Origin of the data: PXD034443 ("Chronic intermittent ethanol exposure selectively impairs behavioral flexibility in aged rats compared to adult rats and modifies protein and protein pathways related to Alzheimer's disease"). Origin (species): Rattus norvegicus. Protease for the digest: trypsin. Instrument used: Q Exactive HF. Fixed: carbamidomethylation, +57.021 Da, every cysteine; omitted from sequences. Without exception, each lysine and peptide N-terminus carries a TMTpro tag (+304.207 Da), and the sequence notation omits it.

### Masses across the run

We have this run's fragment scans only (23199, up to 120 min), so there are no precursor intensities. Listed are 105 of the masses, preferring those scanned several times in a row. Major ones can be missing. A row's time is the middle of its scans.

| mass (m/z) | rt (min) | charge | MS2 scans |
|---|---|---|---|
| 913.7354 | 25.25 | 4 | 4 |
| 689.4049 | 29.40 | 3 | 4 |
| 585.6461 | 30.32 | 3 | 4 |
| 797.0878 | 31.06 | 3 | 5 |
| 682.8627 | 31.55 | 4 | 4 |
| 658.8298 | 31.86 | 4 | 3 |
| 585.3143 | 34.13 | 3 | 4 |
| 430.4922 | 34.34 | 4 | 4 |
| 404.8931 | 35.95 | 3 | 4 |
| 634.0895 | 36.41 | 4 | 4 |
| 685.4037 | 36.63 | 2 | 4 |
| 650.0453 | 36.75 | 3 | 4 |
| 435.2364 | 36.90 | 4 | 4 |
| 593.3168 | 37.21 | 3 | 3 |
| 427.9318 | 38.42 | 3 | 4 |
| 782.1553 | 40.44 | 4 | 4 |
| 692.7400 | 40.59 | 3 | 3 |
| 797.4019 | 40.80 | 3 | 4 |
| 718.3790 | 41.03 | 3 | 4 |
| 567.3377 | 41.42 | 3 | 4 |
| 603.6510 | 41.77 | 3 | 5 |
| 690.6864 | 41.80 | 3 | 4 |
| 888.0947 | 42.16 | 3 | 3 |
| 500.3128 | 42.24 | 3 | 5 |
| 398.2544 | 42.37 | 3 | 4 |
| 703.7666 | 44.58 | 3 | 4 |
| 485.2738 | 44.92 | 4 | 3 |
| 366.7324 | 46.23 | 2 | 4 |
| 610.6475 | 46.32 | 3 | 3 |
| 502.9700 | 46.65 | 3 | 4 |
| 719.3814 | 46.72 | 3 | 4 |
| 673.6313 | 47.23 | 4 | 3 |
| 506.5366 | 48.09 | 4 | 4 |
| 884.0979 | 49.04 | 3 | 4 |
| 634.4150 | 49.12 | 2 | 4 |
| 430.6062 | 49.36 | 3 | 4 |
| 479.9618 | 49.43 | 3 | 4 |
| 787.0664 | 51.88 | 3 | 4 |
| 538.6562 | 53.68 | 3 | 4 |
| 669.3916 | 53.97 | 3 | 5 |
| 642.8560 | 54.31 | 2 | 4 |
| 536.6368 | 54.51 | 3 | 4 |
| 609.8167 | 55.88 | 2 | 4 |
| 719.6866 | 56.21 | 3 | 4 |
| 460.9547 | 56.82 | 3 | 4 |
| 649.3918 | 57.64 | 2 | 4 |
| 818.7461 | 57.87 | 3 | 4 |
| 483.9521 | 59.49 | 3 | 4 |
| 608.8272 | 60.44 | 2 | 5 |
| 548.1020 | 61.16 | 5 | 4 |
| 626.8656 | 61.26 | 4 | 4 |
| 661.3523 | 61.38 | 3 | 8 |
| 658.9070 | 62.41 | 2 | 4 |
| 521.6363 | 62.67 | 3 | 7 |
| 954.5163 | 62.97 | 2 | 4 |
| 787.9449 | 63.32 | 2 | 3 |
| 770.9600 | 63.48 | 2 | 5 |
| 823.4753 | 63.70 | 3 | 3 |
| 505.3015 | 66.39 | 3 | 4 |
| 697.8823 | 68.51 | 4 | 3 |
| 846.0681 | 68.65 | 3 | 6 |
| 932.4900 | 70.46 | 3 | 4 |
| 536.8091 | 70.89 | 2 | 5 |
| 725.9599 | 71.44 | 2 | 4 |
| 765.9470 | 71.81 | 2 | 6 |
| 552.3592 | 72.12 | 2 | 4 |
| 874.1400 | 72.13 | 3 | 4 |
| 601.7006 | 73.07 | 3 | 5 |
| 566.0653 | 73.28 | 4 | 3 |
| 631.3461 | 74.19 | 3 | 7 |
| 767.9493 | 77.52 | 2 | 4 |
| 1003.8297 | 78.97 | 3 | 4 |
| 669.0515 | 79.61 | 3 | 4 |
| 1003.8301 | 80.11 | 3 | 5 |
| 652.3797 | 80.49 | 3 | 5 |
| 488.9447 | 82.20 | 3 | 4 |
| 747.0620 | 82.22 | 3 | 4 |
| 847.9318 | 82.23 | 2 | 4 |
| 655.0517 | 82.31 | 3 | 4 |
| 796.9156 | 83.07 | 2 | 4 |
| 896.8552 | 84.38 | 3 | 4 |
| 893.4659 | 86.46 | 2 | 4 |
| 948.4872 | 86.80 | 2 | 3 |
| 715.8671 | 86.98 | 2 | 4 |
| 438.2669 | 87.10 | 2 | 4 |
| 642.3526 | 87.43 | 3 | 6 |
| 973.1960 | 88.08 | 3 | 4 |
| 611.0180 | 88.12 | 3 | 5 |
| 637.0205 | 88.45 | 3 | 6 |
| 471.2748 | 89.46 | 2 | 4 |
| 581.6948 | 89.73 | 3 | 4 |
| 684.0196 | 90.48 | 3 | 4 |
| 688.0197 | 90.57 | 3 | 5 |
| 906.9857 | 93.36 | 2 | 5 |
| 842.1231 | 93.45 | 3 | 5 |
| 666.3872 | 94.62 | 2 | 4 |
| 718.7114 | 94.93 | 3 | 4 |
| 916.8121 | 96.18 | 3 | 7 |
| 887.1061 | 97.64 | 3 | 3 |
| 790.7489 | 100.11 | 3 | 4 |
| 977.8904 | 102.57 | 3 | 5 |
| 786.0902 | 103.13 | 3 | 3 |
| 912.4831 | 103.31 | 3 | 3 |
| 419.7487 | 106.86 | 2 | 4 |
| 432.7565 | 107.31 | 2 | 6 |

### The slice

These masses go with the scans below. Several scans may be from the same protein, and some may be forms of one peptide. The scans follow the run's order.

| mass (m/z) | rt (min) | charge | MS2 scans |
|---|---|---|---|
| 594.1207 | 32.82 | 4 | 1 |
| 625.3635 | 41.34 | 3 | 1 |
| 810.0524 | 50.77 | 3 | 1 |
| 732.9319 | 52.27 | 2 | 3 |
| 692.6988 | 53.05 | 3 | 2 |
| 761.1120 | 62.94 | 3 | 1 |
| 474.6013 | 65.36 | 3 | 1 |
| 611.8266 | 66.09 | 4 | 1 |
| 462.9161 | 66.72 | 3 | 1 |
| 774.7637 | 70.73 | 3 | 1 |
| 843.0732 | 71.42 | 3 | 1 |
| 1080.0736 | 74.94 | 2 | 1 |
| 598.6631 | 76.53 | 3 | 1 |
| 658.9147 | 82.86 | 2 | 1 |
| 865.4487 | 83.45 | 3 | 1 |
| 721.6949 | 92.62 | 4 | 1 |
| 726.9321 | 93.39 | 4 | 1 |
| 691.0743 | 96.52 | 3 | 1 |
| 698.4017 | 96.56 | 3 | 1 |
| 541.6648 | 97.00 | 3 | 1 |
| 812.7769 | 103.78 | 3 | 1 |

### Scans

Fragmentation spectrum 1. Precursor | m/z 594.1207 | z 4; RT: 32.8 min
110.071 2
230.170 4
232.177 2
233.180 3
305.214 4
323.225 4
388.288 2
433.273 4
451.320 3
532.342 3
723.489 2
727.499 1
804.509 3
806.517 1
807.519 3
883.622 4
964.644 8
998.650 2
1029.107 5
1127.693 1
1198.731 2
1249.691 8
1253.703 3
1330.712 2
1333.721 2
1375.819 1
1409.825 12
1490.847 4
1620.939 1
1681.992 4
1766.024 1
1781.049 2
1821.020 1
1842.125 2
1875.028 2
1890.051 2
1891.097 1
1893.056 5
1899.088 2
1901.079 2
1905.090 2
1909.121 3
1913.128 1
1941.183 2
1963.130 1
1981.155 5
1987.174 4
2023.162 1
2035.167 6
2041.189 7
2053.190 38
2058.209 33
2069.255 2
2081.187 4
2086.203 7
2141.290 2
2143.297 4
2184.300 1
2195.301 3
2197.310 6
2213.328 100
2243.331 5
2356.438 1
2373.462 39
Peak assignments: y1 (451.32); y2 (883.62); y3 (998.65); y4 (1127.69); y5 (1198.73); y7 (1409.83); y8 (1842.13); y9 (1941.18); b1 (433.27); b2 (532.34); b3 (964.64); b7 (1375.82); b8 (1490.85); precursor (2373.46); intact tag (305.21)
Likeliest peptide: QVKPNAEDKK
P(correct): 90%
From: Arf-GAP with SH3 domain, ANK repeat and PH domain-containing protein 1 (Asap1, Q1AAU6)

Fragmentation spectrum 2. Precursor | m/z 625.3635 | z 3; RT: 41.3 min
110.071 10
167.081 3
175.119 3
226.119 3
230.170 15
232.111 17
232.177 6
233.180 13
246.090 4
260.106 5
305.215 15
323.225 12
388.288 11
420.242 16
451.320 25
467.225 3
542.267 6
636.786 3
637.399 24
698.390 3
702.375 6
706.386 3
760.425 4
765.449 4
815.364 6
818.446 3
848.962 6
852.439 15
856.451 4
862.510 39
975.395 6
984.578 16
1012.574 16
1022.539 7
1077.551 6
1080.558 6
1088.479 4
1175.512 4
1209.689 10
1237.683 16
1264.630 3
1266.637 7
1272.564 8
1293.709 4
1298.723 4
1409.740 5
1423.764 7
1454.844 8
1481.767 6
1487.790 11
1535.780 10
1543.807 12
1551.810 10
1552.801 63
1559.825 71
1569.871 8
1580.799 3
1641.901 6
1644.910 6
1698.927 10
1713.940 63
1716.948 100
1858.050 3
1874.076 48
Peak assignments: y1 (451.32); y2 (637.40); y4 (862.51); y5 (1022.54); y6 (1454.84); b1 (420.24); b3 (1012.57); b5 (1237.68); b6 (1423.76); a3 (984.58); a5 (1209.69); precursor (1874.08); internal KCPQ (818.45); intact tag (305.22)
Likeliest peptide: DKCPQWK
P(correct): 99%
From: H(+)/Cl(-) exchange transporter 3 (Clcn3, P51792)

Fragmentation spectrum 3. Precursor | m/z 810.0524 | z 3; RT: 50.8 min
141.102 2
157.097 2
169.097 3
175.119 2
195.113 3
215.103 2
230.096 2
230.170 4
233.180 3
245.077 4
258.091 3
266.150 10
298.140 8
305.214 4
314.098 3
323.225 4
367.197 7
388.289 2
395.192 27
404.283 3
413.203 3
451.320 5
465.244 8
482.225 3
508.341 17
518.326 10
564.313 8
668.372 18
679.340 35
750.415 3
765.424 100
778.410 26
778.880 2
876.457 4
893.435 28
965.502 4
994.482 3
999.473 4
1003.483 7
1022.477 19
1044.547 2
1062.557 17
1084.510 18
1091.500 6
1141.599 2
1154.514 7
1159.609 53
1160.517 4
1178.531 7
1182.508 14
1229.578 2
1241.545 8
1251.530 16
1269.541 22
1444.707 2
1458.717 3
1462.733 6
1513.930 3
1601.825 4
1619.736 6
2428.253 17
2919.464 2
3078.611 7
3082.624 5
Peak assignments: y1 (451.32); y2 (508.34); y3 (668.37); y4 (765.42); y6 (965.50); y7 (1062.56); y8 (1159.61); b1 (465.24); b2 (564.31); b3 (679.34); b4 (778.41); b5 (893.44); b6 (1022.48); b7 (1182.51); b8 (1269.54); y5-H2O (876.46); y7-H2O (1044.55); y8-H2O (1141.60); b8-H2O (1251.53); a4 (750.42); a6 (994.48); a7 (1154.51); a8 (1241.55); internal PA-CO (141.10); internal PA (169.10); internal PP (195.11); internal VD (215.10); internal PC-CO (230.10); internal DE (245.08); internal PC (258.09); internal PPA (266.15); internal PAE (298.14); internal PPAE (395.19); intact tag (305.21)
Likeliest peptide: CVDVDECSPPAEPCGK
P(correct): 99%
From: Fibulin-1 (Fbln1, D3ZQ25)

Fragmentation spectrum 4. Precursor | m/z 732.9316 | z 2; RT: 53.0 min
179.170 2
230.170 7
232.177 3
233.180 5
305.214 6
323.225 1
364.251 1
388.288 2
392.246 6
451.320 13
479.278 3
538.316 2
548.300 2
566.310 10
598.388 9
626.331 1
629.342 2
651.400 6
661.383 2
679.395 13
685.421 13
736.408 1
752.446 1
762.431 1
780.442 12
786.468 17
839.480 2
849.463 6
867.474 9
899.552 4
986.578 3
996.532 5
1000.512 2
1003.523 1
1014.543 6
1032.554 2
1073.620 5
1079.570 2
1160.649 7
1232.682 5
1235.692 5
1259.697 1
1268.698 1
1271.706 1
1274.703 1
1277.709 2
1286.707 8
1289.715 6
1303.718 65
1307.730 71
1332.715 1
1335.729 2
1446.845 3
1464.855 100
Peak assignments: y1 (451.32); y2 (598.39); y3 (685.42); y4 (786.47); y5 (899.55); y6 (986.58); y7 (1073.62); b1 (392.25); b2 (479.28); b3 (566.31); b4 (679.40); b5 (780.44); b6 (867.47); b7 (1014.54); b3-H2O (548.30); b4-H2O (661.38); b5-H2O (762.43); b6-H2O (849.46); b7-H2O (996.53); a1 (364.25); a3 (538.32); a4 (651.40); a5 (752.45); a6 (839.48); precursor (1464.86); intact tag (305.21)
Likeliest peptide: SSSITSFK
P(correct): 99%
From: Lymphocyte cytosolic protein 1 (Lcp1, A0A8I6G984)

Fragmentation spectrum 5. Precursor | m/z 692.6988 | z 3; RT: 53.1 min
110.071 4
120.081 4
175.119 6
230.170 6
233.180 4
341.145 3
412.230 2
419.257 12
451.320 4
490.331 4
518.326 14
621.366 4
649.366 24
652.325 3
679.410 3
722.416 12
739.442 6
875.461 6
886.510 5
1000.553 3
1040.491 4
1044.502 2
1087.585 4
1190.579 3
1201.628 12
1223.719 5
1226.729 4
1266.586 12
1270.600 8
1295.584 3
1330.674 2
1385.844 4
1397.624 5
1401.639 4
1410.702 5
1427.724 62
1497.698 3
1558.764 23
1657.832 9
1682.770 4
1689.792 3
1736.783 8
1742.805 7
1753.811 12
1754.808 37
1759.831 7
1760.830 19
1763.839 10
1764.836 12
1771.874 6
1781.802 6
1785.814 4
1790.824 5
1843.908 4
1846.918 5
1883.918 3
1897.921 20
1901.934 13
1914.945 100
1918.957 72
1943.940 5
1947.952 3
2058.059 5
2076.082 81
Peak assignments: none
Likeliest peptide: no peptide assigned

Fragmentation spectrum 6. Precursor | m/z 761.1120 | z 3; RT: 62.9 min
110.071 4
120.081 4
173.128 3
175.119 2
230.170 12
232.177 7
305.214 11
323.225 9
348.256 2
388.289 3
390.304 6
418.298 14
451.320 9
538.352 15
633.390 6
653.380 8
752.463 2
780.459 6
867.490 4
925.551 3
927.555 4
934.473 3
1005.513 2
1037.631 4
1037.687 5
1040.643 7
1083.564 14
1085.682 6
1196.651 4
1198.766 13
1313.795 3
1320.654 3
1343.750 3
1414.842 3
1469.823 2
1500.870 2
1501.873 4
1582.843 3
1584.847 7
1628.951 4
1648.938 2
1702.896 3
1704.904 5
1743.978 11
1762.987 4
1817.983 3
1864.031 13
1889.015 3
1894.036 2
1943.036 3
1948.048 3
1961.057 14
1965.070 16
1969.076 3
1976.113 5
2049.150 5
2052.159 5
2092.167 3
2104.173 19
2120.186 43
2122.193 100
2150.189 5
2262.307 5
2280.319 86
Peak assignments: y1 (451.32); y2 (538.35); y3 (653.38); y4 (1085.68); y5 (1198.77); y6 (1313.80); y7 (1414.84); y8 (1501.87); y9 (1648.94); y10 (1762.99); y11 (1864.03); b1 (418.30); b3 (633.39); b4 (780.46); b5 (867.49); b7 (1083.56); b8 (1196.65); b9 (1628.95); b10 (1743.98); a1 (390.30); a4 (752.46); F immonium (120.08); intact tag (305.21)
Likeliest peptide: ITNFSTDIKDSK
P(correct): 99%
From: Lymphocyte cytosolic protein 1 (Lcp1, A0A8I6G984)

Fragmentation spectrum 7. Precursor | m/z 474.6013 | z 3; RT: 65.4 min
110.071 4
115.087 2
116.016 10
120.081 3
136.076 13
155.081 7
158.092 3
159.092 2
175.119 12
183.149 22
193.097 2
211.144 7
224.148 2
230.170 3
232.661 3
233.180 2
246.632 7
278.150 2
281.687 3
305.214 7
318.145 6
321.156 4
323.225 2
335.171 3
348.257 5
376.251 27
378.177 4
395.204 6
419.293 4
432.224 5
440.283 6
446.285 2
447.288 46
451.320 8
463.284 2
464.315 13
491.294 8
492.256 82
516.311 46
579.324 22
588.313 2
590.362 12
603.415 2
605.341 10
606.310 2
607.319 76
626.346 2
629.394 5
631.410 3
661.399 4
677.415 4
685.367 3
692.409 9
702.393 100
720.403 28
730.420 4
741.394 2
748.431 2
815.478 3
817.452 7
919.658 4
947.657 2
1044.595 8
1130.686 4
Peak assignments: y1 (175.12); y3 (395.20); y4 (492.26); y4 2+ (246.63); y5 (605.34); y6 (702.39); y7 (815.48); b1 (376.25); b2 (447.29); b3 (607.32); b4 (720.40); b5 (817.45); y1-NH3 (158.09); y2-NH3 (321.16); y3-NH3 (378.18); y5-NH3 (588.31); y6-NH3 (685.37); a1 (348.26); a2 (419.29); a3 (579.32); a4 (692.41); internal PG (155.08); internal LP-CO (183.15); internal LP (211.14); internal PGY (318.15); Y immonium (136.08); intact tag (305.21)
Likeliest peptide: AACLPLPGYR
P(correct): 99%
From: Lymphocyte cytosolic protein 1 (Lcp1, A0A8I6G984)

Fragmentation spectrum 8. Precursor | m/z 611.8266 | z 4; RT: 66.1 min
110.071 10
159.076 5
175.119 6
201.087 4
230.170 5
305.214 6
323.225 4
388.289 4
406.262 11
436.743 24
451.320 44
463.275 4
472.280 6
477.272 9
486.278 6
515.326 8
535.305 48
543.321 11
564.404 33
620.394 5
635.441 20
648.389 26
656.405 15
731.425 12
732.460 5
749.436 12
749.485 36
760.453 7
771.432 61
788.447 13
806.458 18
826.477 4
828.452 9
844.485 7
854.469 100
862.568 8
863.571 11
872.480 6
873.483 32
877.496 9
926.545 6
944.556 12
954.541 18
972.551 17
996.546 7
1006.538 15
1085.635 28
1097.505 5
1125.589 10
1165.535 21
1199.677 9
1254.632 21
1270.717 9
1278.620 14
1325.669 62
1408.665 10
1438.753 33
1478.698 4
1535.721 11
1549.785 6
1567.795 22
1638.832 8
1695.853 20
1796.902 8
Peak assignments: y1 (175.12); y5 (996.55); y6 (1125.59); y7 (1254.63); y8 (1325.67); y9 (1438.75); y10 (1567.80); y11 (1638.83); y12 (1695.85); y13 (1796.90); b1 (406.26); b2 (535.31); b3 (648.39); b4 (749.44); b5 (806.46); b6 (877.50); b7 (1006.54); y10-H2O (1549.79); b4-H2O (731.43); b5-H2O (788.45); a3 (620.39); intact tag (305.21)
Likeliest peptide: TEITGAEIAEEMEKER
P(correct): 99%
From: Arf-GAP with SH3 domain, ANK repeat and PH domain-containing protein 1 (Asap1, Q1AAU6)
Apparently also in the isolation window: THIDTVINALK [z=3] - y1 (451.32); b2 (543.32); y2 (564.40); y3 (635.44); b3 (656.41); y4 (749.49); b4 (771.43); y5 (862.57); b5 (872.48)

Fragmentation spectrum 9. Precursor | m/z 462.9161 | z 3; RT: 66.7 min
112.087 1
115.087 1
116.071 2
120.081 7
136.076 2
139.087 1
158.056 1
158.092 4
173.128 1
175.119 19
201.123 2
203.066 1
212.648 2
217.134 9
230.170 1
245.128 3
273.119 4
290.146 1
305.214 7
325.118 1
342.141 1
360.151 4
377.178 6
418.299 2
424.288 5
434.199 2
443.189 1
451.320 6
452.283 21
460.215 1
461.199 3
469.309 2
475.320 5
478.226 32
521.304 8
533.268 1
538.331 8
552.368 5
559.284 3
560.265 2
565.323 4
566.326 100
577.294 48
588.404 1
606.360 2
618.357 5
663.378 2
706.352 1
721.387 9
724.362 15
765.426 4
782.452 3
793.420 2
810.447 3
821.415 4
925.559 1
Peak assignments: y1 (175.12); y2 (290.15); y3 (377.18); y4 (478.23); y5 (577.29); y6 (724.36); y7 (821.42); b1 (452.28); b2 (566.33); b3 (663.38); b4 (810.45); y1-NH3 (158.09); y2-NH3 (273.12); y3-NH3 (360.15); y4-H2O (460.22); y4-NH3 (461.20); y5-H2O (559.28); y5-NH3 (560.27); y6-H2O (706.35); b4-NH3 (793.42); a1 (424.29); a2 (538.33); a4 (782.45); internal VT-CO (173.13); internal VT (201.12); internal SD (203.07); internal PF-CO (217.13); internal PF (245.13); R-NH3 immonium (112.09); F immonium (120.08); intact tag (305.21)
Likeliest peptide: FNPFVTSDR
P(correct): 99%
From: Large ribosomal subunit protein uL24 (Rpl26, P12749)

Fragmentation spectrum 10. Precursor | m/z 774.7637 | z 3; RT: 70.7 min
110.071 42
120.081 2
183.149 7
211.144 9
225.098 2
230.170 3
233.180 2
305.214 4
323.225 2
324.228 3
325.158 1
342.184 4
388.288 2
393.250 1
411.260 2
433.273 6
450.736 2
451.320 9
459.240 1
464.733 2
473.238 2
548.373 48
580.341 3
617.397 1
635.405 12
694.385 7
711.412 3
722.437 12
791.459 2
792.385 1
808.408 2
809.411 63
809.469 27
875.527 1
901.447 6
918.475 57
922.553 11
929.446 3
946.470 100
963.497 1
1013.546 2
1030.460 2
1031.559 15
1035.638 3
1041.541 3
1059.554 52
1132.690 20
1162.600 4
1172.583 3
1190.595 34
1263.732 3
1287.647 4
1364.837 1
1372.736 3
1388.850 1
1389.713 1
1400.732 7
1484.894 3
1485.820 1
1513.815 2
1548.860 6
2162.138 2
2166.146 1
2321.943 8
Peak assignments: y1 (451.32); y2 (548.37); y3 (635.41); y4 (722.44); y5 (809.47); y6 (922.55); y7 (1035.64); y8 (1132.69); y9 (1263.73); b1 (433.27); b2 (580.34); b3 (694.39); b4 (809.41); b5 (946.47); b6 (1059.55); b7 (1190.60); b8 (1287.65); b9 (1400.73); b10 (1513.82); y3-H2O (617.40); y5-H2O (791.46); b4-NH3 (792.39); b5-NH3 (929.45); b5-H2O 2+ (464.73); b6-H2O (1041.54); b7-H2O (1172.58); a5 (918.48); a6 (1031.56); a7 (1162.60); a9 (1372.74); a10 (1485.82); internal PL-CO (183.15); internal PL (211.14); internal PLI (324.23); internal LMP (342.18); internal PLIS (411.26); H immonium (110.07); F immonium (120.08); intact tag (305.21)
Likeliest peptide: QFNDHLMPLISSSPK
P(correct): 99%
From: Exocyst complex component 5 (Exoc5, P97878)

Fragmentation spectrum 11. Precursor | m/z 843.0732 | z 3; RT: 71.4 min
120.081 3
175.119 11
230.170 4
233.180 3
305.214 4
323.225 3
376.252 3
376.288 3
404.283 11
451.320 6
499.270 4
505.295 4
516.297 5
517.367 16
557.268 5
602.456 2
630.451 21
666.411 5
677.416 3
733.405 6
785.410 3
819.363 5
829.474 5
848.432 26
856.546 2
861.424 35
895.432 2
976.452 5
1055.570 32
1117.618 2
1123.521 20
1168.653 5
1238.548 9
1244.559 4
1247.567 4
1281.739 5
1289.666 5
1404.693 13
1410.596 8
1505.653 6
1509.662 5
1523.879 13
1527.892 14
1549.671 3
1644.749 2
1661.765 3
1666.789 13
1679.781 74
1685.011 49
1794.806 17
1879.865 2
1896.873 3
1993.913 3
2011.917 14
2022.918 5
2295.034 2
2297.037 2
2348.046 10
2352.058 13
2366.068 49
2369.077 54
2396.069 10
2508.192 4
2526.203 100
Peak assignments: y1 (175.12); y4 (516.30); y8 (861.42); y9 (976.45); y10 (1123.52); y11 (1238.55); y13 (1410.60); y15 (1679.78); y16 (1794.81); y18 (2022.92); b1 (376.25); b2 (505.30); b4 (733.41); b5 (848.43); b7 (1117.62); b9 (1289.67); b10 (1404.69); b12 (1666.79); b16 (2011.92); y4-NH3 (499.27); y14-NH3 (1549.67); y15-H2O (1661.77); b15-H2O (1879.87); b16-H2O (1993.91); F immonium (120.08); intact tag (305.21)
Likeliest peptide: AELDDLRGDDFN[Deamidated]GSSNPLMR
P(correct): 99%
From: MTCL family member 3 (Mtcl3, A0ABK0L8H3)

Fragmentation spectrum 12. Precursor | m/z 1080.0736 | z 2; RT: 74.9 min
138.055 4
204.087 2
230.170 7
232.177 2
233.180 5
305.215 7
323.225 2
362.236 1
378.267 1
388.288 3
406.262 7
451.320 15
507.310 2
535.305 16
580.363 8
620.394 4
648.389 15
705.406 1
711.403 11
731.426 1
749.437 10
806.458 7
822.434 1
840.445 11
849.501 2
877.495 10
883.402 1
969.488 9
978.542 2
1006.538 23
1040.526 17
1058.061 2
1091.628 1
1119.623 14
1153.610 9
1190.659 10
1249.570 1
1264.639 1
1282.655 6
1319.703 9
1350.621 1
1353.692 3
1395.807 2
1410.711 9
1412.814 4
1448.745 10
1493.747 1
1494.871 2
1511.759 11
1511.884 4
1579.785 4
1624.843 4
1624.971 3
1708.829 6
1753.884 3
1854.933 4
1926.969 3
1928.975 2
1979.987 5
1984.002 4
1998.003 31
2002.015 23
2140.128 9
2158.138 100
Relative to scan 8, this peptide measures about 285.14 Da lighter. The peaks in common include that scan's b1, b2, b3, b4, b5, b6 and b7. Moved by the same mass: that scan's y5 to 711.40 (y3 here), y6 to 840.45 (y4 here), y7 to 969.49 (y5 here), y8 to 1040.53 (y6 here), y9 to 1153.61 (y7 here).
Peak assignments: y1 (451.32); y2 (580.36); y3 (711.40); y4 (840.45); y5 (969.49); y6 (1040.53); y7 (1153.61); y8 (1282.66); y9 (1353.69); y10 (1410.71); y11 (1511.76); y12 (1624.84); y13 (1753.88); b1 (406.26); b2 (535.31); b3 (648.39); b4 (749.44); b5 (806.46); b6 (877.50); b7 (1006.54); b8 (1119.62); b9 (1190.66); b10 (1319.70); b11 (1448.75); b12 (1579.79); b13 (1708.83); y4-H2O (822.43); y8-H2O (1264.64); y11-H2O (1493.75); b4-H2O (731.43); a1 (378.27); a2 (507.31); a3 (620.39); a6 (849.50); a7 (978.54); a8 (1091.63); intact tag (305.22)
Likeliest peptide: TEITGAEIAEEMEK
P(correct): 99%
From: Arf-GAP with SH3 domain, ANK repeat and PH domain-containing protein 1 (Asap1, Q1AAU6)

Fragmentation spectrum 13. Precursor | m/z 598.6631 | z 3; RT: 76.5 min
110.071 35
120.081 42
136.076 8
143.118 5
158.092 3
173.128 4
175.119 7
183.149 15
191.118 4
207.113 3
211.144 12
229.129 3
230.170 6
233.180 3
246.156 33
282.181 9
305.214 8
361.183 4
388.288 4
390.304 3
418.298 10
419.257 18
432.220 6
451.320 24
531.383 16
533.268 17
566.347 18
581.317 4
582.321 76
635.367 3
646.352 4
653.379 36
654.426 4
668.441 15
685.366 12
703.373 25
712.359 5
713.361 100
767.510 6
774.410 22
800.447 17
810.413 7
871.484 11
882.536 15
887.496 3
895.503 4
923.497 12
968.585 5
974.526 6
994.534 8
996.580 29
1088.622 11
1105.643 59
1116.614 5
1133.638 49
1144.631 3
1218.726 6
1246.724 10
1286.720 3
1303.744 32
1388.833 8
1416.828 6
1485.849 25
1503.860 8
Peak assignments: y1 (451.32); y2 (566.35); y3 (653.38); y4 (800.45); y5 (871.48); b1 (419.26); b2 (582.32); b3 (713.36); b4 (810.41); b5 (923.50); b6 (994.53); y3-H2O (635.37); a3 (685.37); a5 (895.50); internal PL-CO (183.15); internal PL (211.14); internal PLA (282.18); F immonium (120.08); Y immonium (136.08); intact tag (305.21)
Likeliest peptide: NYMPLAFSDK
P(correct): 99%
From: Isoform 2 of Dynactin subunit 4 (Dctn4, Q9QUR2-2) (or a close relative)
Apparently also in the isolation window: ILHVDNHIGISIAGLTADAR [z=4] - y1 (175.12); y2 (246.16); y3 (361.18); y4 (432.22); b2 (531.38); y5 (533.27); y6 (646.35); b3 (668.44); y7 (703.37); b4 (767.51); y8 (774.41); b5 (882.54); y9 (887.50); y10 (974.53); b6 (996.58); b7 (1133.64); y12 (1144.63); b8 (1246.72); b9 (1303.74); b10 (1416.83); b11 (1503.86)

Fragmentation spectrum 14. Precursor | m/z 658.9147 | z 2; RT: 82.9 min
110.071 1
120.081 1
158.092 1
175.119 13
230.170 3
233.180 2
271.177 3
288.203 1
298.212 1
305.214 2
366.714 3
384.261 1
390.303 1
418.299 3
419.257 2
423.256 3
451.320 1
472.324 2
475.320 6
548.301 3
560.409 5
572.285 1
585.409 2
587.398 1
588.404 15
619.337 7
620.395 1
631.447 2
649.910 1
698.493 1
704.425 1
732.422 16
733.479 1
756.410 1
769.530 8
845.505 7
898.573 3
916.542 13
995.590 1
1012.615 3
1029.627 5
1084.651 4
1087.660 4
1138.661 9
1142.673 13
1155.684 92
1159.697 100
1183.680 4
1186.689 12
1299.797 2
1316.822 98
Peak assignments: y1 (175.12); y2 (288.20); y4 (472.32); y5 (585.41); y6 (698.49); y7 (769.53); y8 (898.57); b1 (419.26); b2 (548.30); b3 (619.34); b4 (732.42); b5 (845.51); b6 (916.54); b7 (1029.63); y1-NH3 (158.09); y2-NH3 (271.18); y3-NH3 (384.26); a4 (704.43); precursor-H2O 2+ (649.91); precursor (1316.82); intact tag (305.21)
Likeliest peptide: NEALIALLR
P(correct): 99%
From: Lymphocyte cytosolic protein 1 (Lcp1, A0A8I6G984)

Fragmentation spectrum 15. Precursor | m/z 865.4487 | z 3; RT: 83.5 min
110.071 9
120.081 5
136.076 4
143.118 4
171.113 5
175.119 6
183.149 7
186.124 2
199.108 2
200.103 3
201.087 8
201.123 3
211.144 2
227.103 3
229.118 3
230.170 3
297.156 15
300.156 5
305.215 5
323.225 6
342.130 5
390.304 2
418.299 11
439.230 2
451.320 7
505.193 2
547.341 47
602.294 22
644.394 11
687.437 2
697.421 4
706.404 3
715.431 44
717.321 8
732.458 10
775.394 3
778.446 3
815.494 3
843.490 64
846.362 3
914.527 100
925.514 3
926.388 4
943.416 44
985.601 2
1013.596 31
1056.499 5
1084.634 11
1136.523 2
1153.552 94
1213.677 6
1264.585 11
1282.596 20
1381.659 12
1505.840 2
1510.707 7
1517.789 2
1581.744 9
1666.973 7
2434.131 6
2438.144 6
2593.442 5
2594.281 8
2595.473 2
Peak assignments: y1 (175.12); y3 (439.23); y4 (602.29); y5 (717.32); y6 (846.36); y7 (943.42); y8 (1056.50); y9 (1153.55); y10 (1282.60); y11 (1381.66); y12 (1510.71); y13 (1581.74); b1 (418.30); b2 (547.34); b3 (644.39); b4 (715.43); b5 (843.49); b6 (914.53); b7 (1013.60); b8 (1084.63); b9 (1213.68); y7-NH3 (926.39); y9-NH3 (1136.52); y10-H2O (1264.59); b4-H2O (697.42); a1 (390.30); a4 (687.44); a5 (815.49); a7 (985.60); internal AV-CO (143.12); internal AV (171.11); internal PL-CO (183.15); internal EP-CO (199.11); internal AQ (200.10); internal AE (201.09); internal EV-CO (201.12); internal PL (211.14); internal EP (227.10); internal EV (229.12); internal PAQ (297.16); internal VAE (300.16); internal PED (342.13); internal PEDY (505.19); Y immonium (136.08); intact tag (305.22)
Likeliest peptide: IEPAQAVAEVEPLPEDYYTR
P(correct): 99%
From: Isoform 2 of Dynactin subunit 4 (Dctn4, Q9QUR2-2) (or a close relative)

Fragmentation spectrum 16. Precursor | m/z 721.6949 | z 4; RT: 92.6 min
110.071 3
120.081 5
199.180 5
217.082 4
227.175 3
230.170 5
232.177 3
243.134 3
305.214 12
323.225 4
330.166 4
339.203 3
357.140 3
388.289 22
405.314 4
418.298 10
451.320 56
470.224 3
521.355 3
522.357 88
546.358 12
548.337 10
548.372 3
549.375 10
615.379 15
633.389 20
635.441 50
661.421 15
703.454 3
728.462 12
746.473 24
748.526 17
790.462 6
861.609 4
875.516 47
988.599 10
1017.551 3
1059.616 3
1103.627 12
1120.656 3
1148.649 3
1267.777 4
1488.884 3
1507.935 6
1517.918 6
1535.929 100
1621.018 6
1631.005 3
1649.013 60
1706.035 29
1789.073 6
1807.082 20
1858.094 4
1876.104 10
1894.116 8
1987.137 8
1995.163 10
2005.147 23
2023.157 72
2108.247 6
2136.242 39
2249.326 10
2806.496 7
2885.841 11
Peak assignments: y1 (451.32); y2 (522.36); y3 (635.44); y4 (748.53); y5 (861.61); b1 (418.30); b2 (546.36); b3 (633.39); b4 (746.47); b5 (875.52); b6 (988.60); b7 (1103.63); b8 (1535.93); b9 (1649.01); b10 (1706.04); b11 (1807.08); b12 (1894.12); b13 (2023.16); b14 (2136.24); b15 (2249.33); b3-H2O (615.38); b4-H2O (728.46); b8-H2O (1517.92); b9-H2O (1631.01); b11-H2O (1789.07); b12-H2O (1876.10); b13-H2O (2005.15); b14-H2O 2+ (1059.62); a8 (1507.94); a9 (1621.02); a13 (1995.16); a14 (2108.25); internal LL-CO (199.18); internal SE (217.08); internal LL (227.18); internal LE (243.13); internal SLE (330.17); internal DK (548.34); internal LDK (661.42); internal ELDK (790.46); intact tag (305.21)
Likeliest peptide: IQSLELDKLGTSELLLAK
P(correct): 99%
From: Arf-GAP with SH3 domain, ANK repeat and PH domain-containing protein 1 (Asap1, Q1AAU6)

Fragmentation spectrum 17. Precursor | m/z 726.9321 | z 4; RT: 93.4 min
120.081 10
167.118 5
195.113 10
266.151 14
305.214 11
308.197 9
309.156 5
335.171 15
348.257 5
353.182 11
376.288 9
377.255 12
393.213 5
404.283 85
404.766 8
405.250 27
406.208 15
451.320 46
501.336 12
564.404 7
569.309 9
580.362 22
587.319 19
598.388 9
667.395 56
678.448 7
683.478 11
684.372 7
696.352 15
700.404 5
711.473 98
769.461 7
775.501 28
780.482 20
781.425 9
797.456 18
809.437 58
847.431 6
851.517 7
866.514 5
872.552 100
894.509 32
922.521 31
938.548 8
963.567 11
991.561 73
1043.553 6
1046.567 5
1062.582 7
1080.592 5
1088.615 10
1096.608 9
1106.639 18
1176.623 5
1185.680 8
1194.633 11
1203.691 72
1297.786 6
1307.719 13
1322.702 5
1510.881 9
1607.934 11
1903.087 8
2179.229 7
Peak assignments: y1 (451.32); y2 (580.36); y3 (667.40); y4 (780.48); y5 (851.52); y6 (938.55); y8 (1106.64); y9 (1203.69); y12 (1510.88); y13 (1607.93); y16 (1903.09); b1 (404.28); b2 (501.34); b3 (598.39); b4 (711.47); b10 (1297.79); y9-H2O (1185.68); y15-H2O 2+ (894.51); a1 (376.29); a4 (683.48); internal PP-CO (167.12); internal PP (195.11); internal PPA (266.15); internal PPL (308.20); internal PPAS (353.18); internal PPPT (393.21); internal PPLP (405.25); internal PPPPPT (587.32); intact tag (305.21)
Likeliest peptide: VPPLPPPPPTPPPLPPASALSEK
P(correct): 99%
From: WAS/WASL-interacting protein family member 3 (Wipf3, Q9Z0G8)

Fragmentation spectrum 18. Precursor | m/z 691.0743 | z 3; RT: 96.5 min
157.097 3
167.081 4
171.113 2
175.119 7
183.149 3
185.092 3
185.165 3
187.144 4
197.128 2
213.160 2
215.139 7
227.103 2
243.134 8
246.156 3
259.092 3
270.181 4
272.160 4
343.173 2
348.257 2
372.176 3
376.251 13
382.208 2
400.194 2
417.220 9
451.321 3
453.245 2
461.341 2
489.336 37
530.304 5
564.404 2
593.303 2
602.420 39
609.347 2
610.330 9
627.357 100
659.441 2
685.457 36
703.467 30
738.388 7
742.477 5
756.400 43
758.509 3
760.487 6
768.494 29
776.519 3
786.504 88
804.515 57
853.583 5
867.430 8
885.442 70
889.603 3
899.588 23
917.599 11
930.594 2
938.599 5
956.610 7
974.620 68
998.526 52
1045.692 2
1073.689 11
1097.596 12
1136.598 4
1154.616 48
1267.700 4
Peak assignments: y1 (175.12); y2 (246.16); y4 (417.22); y5 (530.30); y6 (627.36); y7 (756.40); y8 (885.44); y9 (998.53); y10 (1097.60); y11 (1154.62); y12 (1267.70); b1 (376.25); b2 (489.34); b3 (602.42); b4 (703.47); b5 (804.52); b6 (917.60); b7 (974.62); b8 (1073.69); y3-NH3 (343.17); y4-NH3 (400.19); y6-NH3 (610.33); y7-H2O (738.39); y8-H2O (867.43); y11-H2O (1136.60); b4-H2O (685.46); b5-H2O (786.50); b6-H2O (899.59); b7-H2O (956.61); a1 (348.26); a2 (461.34); a5 (776.52); a6 (889.60); a8 (1045.69); internal GV (157.10); internal IG (171.11); internal VL-CO (185.17); internal LT-CO (187.14); internal LT-H2O (197.13); internal VL (213.16); internal LT (215.14); internal EP (227.10); internal LE (243.13); internal EE (259.09); internal IGV (270.18); internal TIG (272.16); internal LEE (372.18); internal PLGN (382.21); internal PLGNA (453.25)
Likeliest peptide: AILTTIGVLEEPLGNAR
P(correct): 99%
From: Protein phosphatase 6, regulatory subunit 2 (Ppp6r2, A0A0G2JV49)

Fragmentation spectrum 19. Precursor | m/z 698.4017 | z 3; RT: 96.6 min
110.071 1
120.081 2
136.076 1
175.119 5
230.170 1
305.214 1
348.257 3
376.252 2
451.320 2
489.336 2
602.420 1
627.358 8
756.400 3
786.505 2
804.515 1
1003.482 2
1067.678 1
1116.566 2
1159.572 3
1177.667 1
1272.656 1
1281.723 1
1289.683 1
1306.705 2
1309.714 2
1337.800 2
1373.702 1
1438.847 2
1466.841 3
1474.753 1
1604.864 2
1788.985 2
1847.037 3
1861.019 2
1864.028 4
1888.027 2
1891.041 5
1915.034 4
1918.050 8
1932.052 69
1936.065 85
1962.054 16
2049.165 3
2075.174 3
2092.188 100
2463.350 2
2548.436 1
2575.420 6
Peak assignments: y1 (175.12); y6 (627.36); y7 (756.40); y12 (1289.68); y15 (1604.86); b1 (376.25); b2 (489.34); b3 (602.42); b5 (804.52); b10 (1337.80); b11 (1466.84); y9-NH3 (1003.48); y11-NH3 (1159.57); y12-NH3 (1272.66); y13-NH3 (1373.70); y14-NH3 (1474.75); b5-H2O (786.51); a1 (348.26); a11 (1438.85); intact tag (305.21)
Likeliest peptide: AILTTIGVLEEPLGNAR + a sodium ion in place of a proton (+21.982 Da) (site open)
P(correct): 40%
From: Protein phosphatase 6, regulatory subunit 2 (Ppp6r2, A0A0G2JV49), if the peptide is right

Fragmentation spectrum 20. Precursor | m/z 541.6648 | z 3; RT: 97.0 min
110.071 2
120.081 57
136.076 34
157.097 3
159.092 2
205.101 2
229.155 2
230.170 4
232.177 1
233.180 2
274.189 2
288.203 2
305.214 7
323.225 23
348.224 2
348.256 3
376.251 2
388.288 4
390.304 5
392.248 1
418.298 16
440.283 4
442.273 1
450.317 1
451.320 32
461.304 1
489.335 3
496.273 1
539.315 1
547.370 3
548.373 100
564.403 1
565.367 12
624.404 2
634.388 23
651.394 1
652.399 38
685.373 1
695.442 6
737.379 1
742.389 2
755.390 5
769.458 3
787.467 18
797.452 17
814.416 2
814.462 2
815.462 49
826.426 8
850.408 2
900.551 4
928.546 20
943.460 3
Peak assignments: y1 (451.32); y2 (548.37); y3 (695.44); y3 2+ (348.22); b1 (418.30); b2 (565.37); b3 (652.40); b4 (815.46); b5 (928.55); b3-H2O (634.39); b4-H2O (797.45); a1 (390.30); a3 (624.40); a4 (787.47); a5 (900.55); F immonium (120.08); Y immonium (136.08); intact tag (305.21)
Likeliest peptide: IFSYLFPK
P(correct): 99%
From: H(+)/Cl(-) exchange transporter 3 (Clcn3, P51792)

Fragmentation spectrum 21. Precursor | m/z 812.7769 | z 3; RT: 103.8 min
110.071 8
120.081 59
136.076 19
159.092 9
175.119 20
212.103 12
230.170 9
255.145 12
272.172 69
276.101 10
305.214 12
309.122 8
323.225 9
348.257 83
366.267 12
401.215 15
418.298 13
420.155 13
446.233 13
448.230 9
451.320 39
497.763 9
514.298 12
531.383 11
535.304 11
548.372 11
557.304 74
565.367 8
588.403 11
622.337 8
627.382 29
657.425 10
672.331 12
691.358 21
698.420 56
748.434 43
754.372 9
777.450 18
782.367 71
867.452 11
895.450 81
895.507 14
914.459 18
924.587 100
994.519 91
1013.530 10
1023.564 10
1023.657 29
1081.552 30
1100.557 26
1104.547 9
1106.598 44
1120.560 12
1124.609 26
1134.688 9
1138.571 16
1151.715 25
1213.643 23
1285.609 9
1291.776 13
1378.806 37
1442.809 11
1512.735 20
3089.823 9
Peak assignments: y1 (175.12); y2 (272.17); y3 (401.22); y4 (514.30); y5 (627.38); y6 (698.42); y8 (924.59); y9 (1023.66); y10 (1151.72); y13 (1442.81); b2 (535.30); b3 (622.34); b4 (782.37); b5 (895.45); b6 (994.52); b7 (1081.55); b8 (1138.57); b9 (1285.61); b11 (1512.74); y2-NH3 (255.15); y10-NH3 (1134.69); y12-CH4SO (1291.78); y13-CH4SO (1378.81); b8-H2O (1120.56); a4 (754.37); a5 (867.45); internal M[Oxidation]Q (276.10); internal SGM[Oxidation]Q (420.16); intact tag (305.21)
Likeliest peptide: TESCLVSGM[Oxidation]QVLLALLEPR
P(correct): 99%
From: Protein phosphatase 6, regulatory subunit 2 (Ppp6r2, A0A0G2JV49)

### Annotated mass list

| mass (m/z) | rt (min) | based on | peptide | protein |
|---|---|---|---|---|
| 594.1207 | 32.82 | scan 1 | QVKPNAEDKK | Asap1 |
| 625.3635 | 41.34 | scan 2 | DKCPQWK | Clcn3 |
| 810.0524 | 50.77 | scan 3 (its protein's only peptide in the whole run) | CVDVDECSPPAEPCGK | Fbln1 (rests on one peptide) |
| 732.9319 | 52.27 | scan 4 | SSSITSFK | Lcp1 |
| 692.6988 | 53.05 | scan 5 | unknown | - |
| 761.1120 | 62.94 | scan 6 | ITNFSTDIKDSK | Lcp1 |
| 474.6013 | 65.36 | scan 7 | AACLPLPGYR | Lcp1 |
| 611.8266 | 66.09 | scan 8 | TEITGAEIAEEMEKER | Asap1 |
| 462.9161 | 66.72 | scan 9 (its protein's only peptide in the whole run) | FNPFVTSDR | Rpl26 (rests on one peptide) |
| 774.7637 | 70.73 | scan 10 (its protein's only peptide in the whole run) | QFNDHLMPLISSSPK | Exoc5 (rests on one peptide) |
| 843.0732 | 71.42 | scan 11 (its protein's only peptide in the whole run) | AELDDLRGDDFN[Deamidated]GSSNPLMR | Mtcl3 (rests on one peptide) |
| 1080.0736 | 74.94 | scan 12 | TEITGAEIAEEMEK | Asap1 |
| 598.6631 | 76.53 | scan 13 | NYMPLAFSDK | Dctn4 (or a close relative) |
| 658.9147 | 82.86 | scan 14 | NEALIALLR | Lcp1 |
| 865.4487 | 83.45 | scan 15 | IEPAQAVAEVEPLPEDYYTR | Dctn4 (or a close relative) |
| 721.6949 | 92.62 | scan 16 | IQSLELDKLGTSELLLAK | Asap1 |
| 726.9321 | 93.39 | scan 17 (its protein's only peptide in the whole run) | VPPLPPPPPTPPPLPPASALSEK | Wipf3 (rests on one peptide) |
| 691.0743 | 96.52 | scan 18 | AILTTIGVLEEPLGNAR | Ppp6r2 |
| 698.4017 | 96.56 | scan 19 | AILTTIGVLEEPLGNAR, carrying a sodium ion in place of a proton (+21.982 Da) at an undetermined site (only a guess) | Ppp6r2, if the peptide is right |
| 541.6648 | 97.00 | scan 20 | IFSYLFPK | Clcn3 |
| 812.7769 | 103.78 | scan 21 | TESCLVSGM[Oxidation]QVLLALLEPR | Ppp6r2 |

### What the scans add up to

- Scans 1, 8, 12 and 16: 4 peptides of Arf-GAP with SH3 domain, ANK repeat and PH domain-containing protein 1 (Asap1, Q1AAU6). These scans cover residues 196-211, 386-395 and 503-520 of its 1144 residues.
- Scans 2 and 20: 2 peptides of H(+)/Cl(-) exchange transporter 3 (Clcn3, P51792). These scans cover residues 185-191 and 295-302 of its 818 residues.
- Scans 4, 6, 7 and 14: 4 peptides of Lymphocyte cytosolic protein 1 (Lcp1, A0A8I6G984). These scans cover residues 132-141, 337-345, 378-389 and 627-634 of its 719 residues.
- Scans 13 and 15: 2 peptides of Isoform 2 of Dynactin subunit 4 (Dctn4, Q9QUR2-2). These scans cover residues 172-181 and 216-235 of its 460 residues. Each could also come from a close relative.
- Scans 18 and 21: 2 peptides of Protein phosphatase 6, regulatory subunit 2 (Ppp6r2, A0A0G2JV49). These scans cover residues 261-279 and 327-343 of its 949 residues. Scan 19 may belong here too.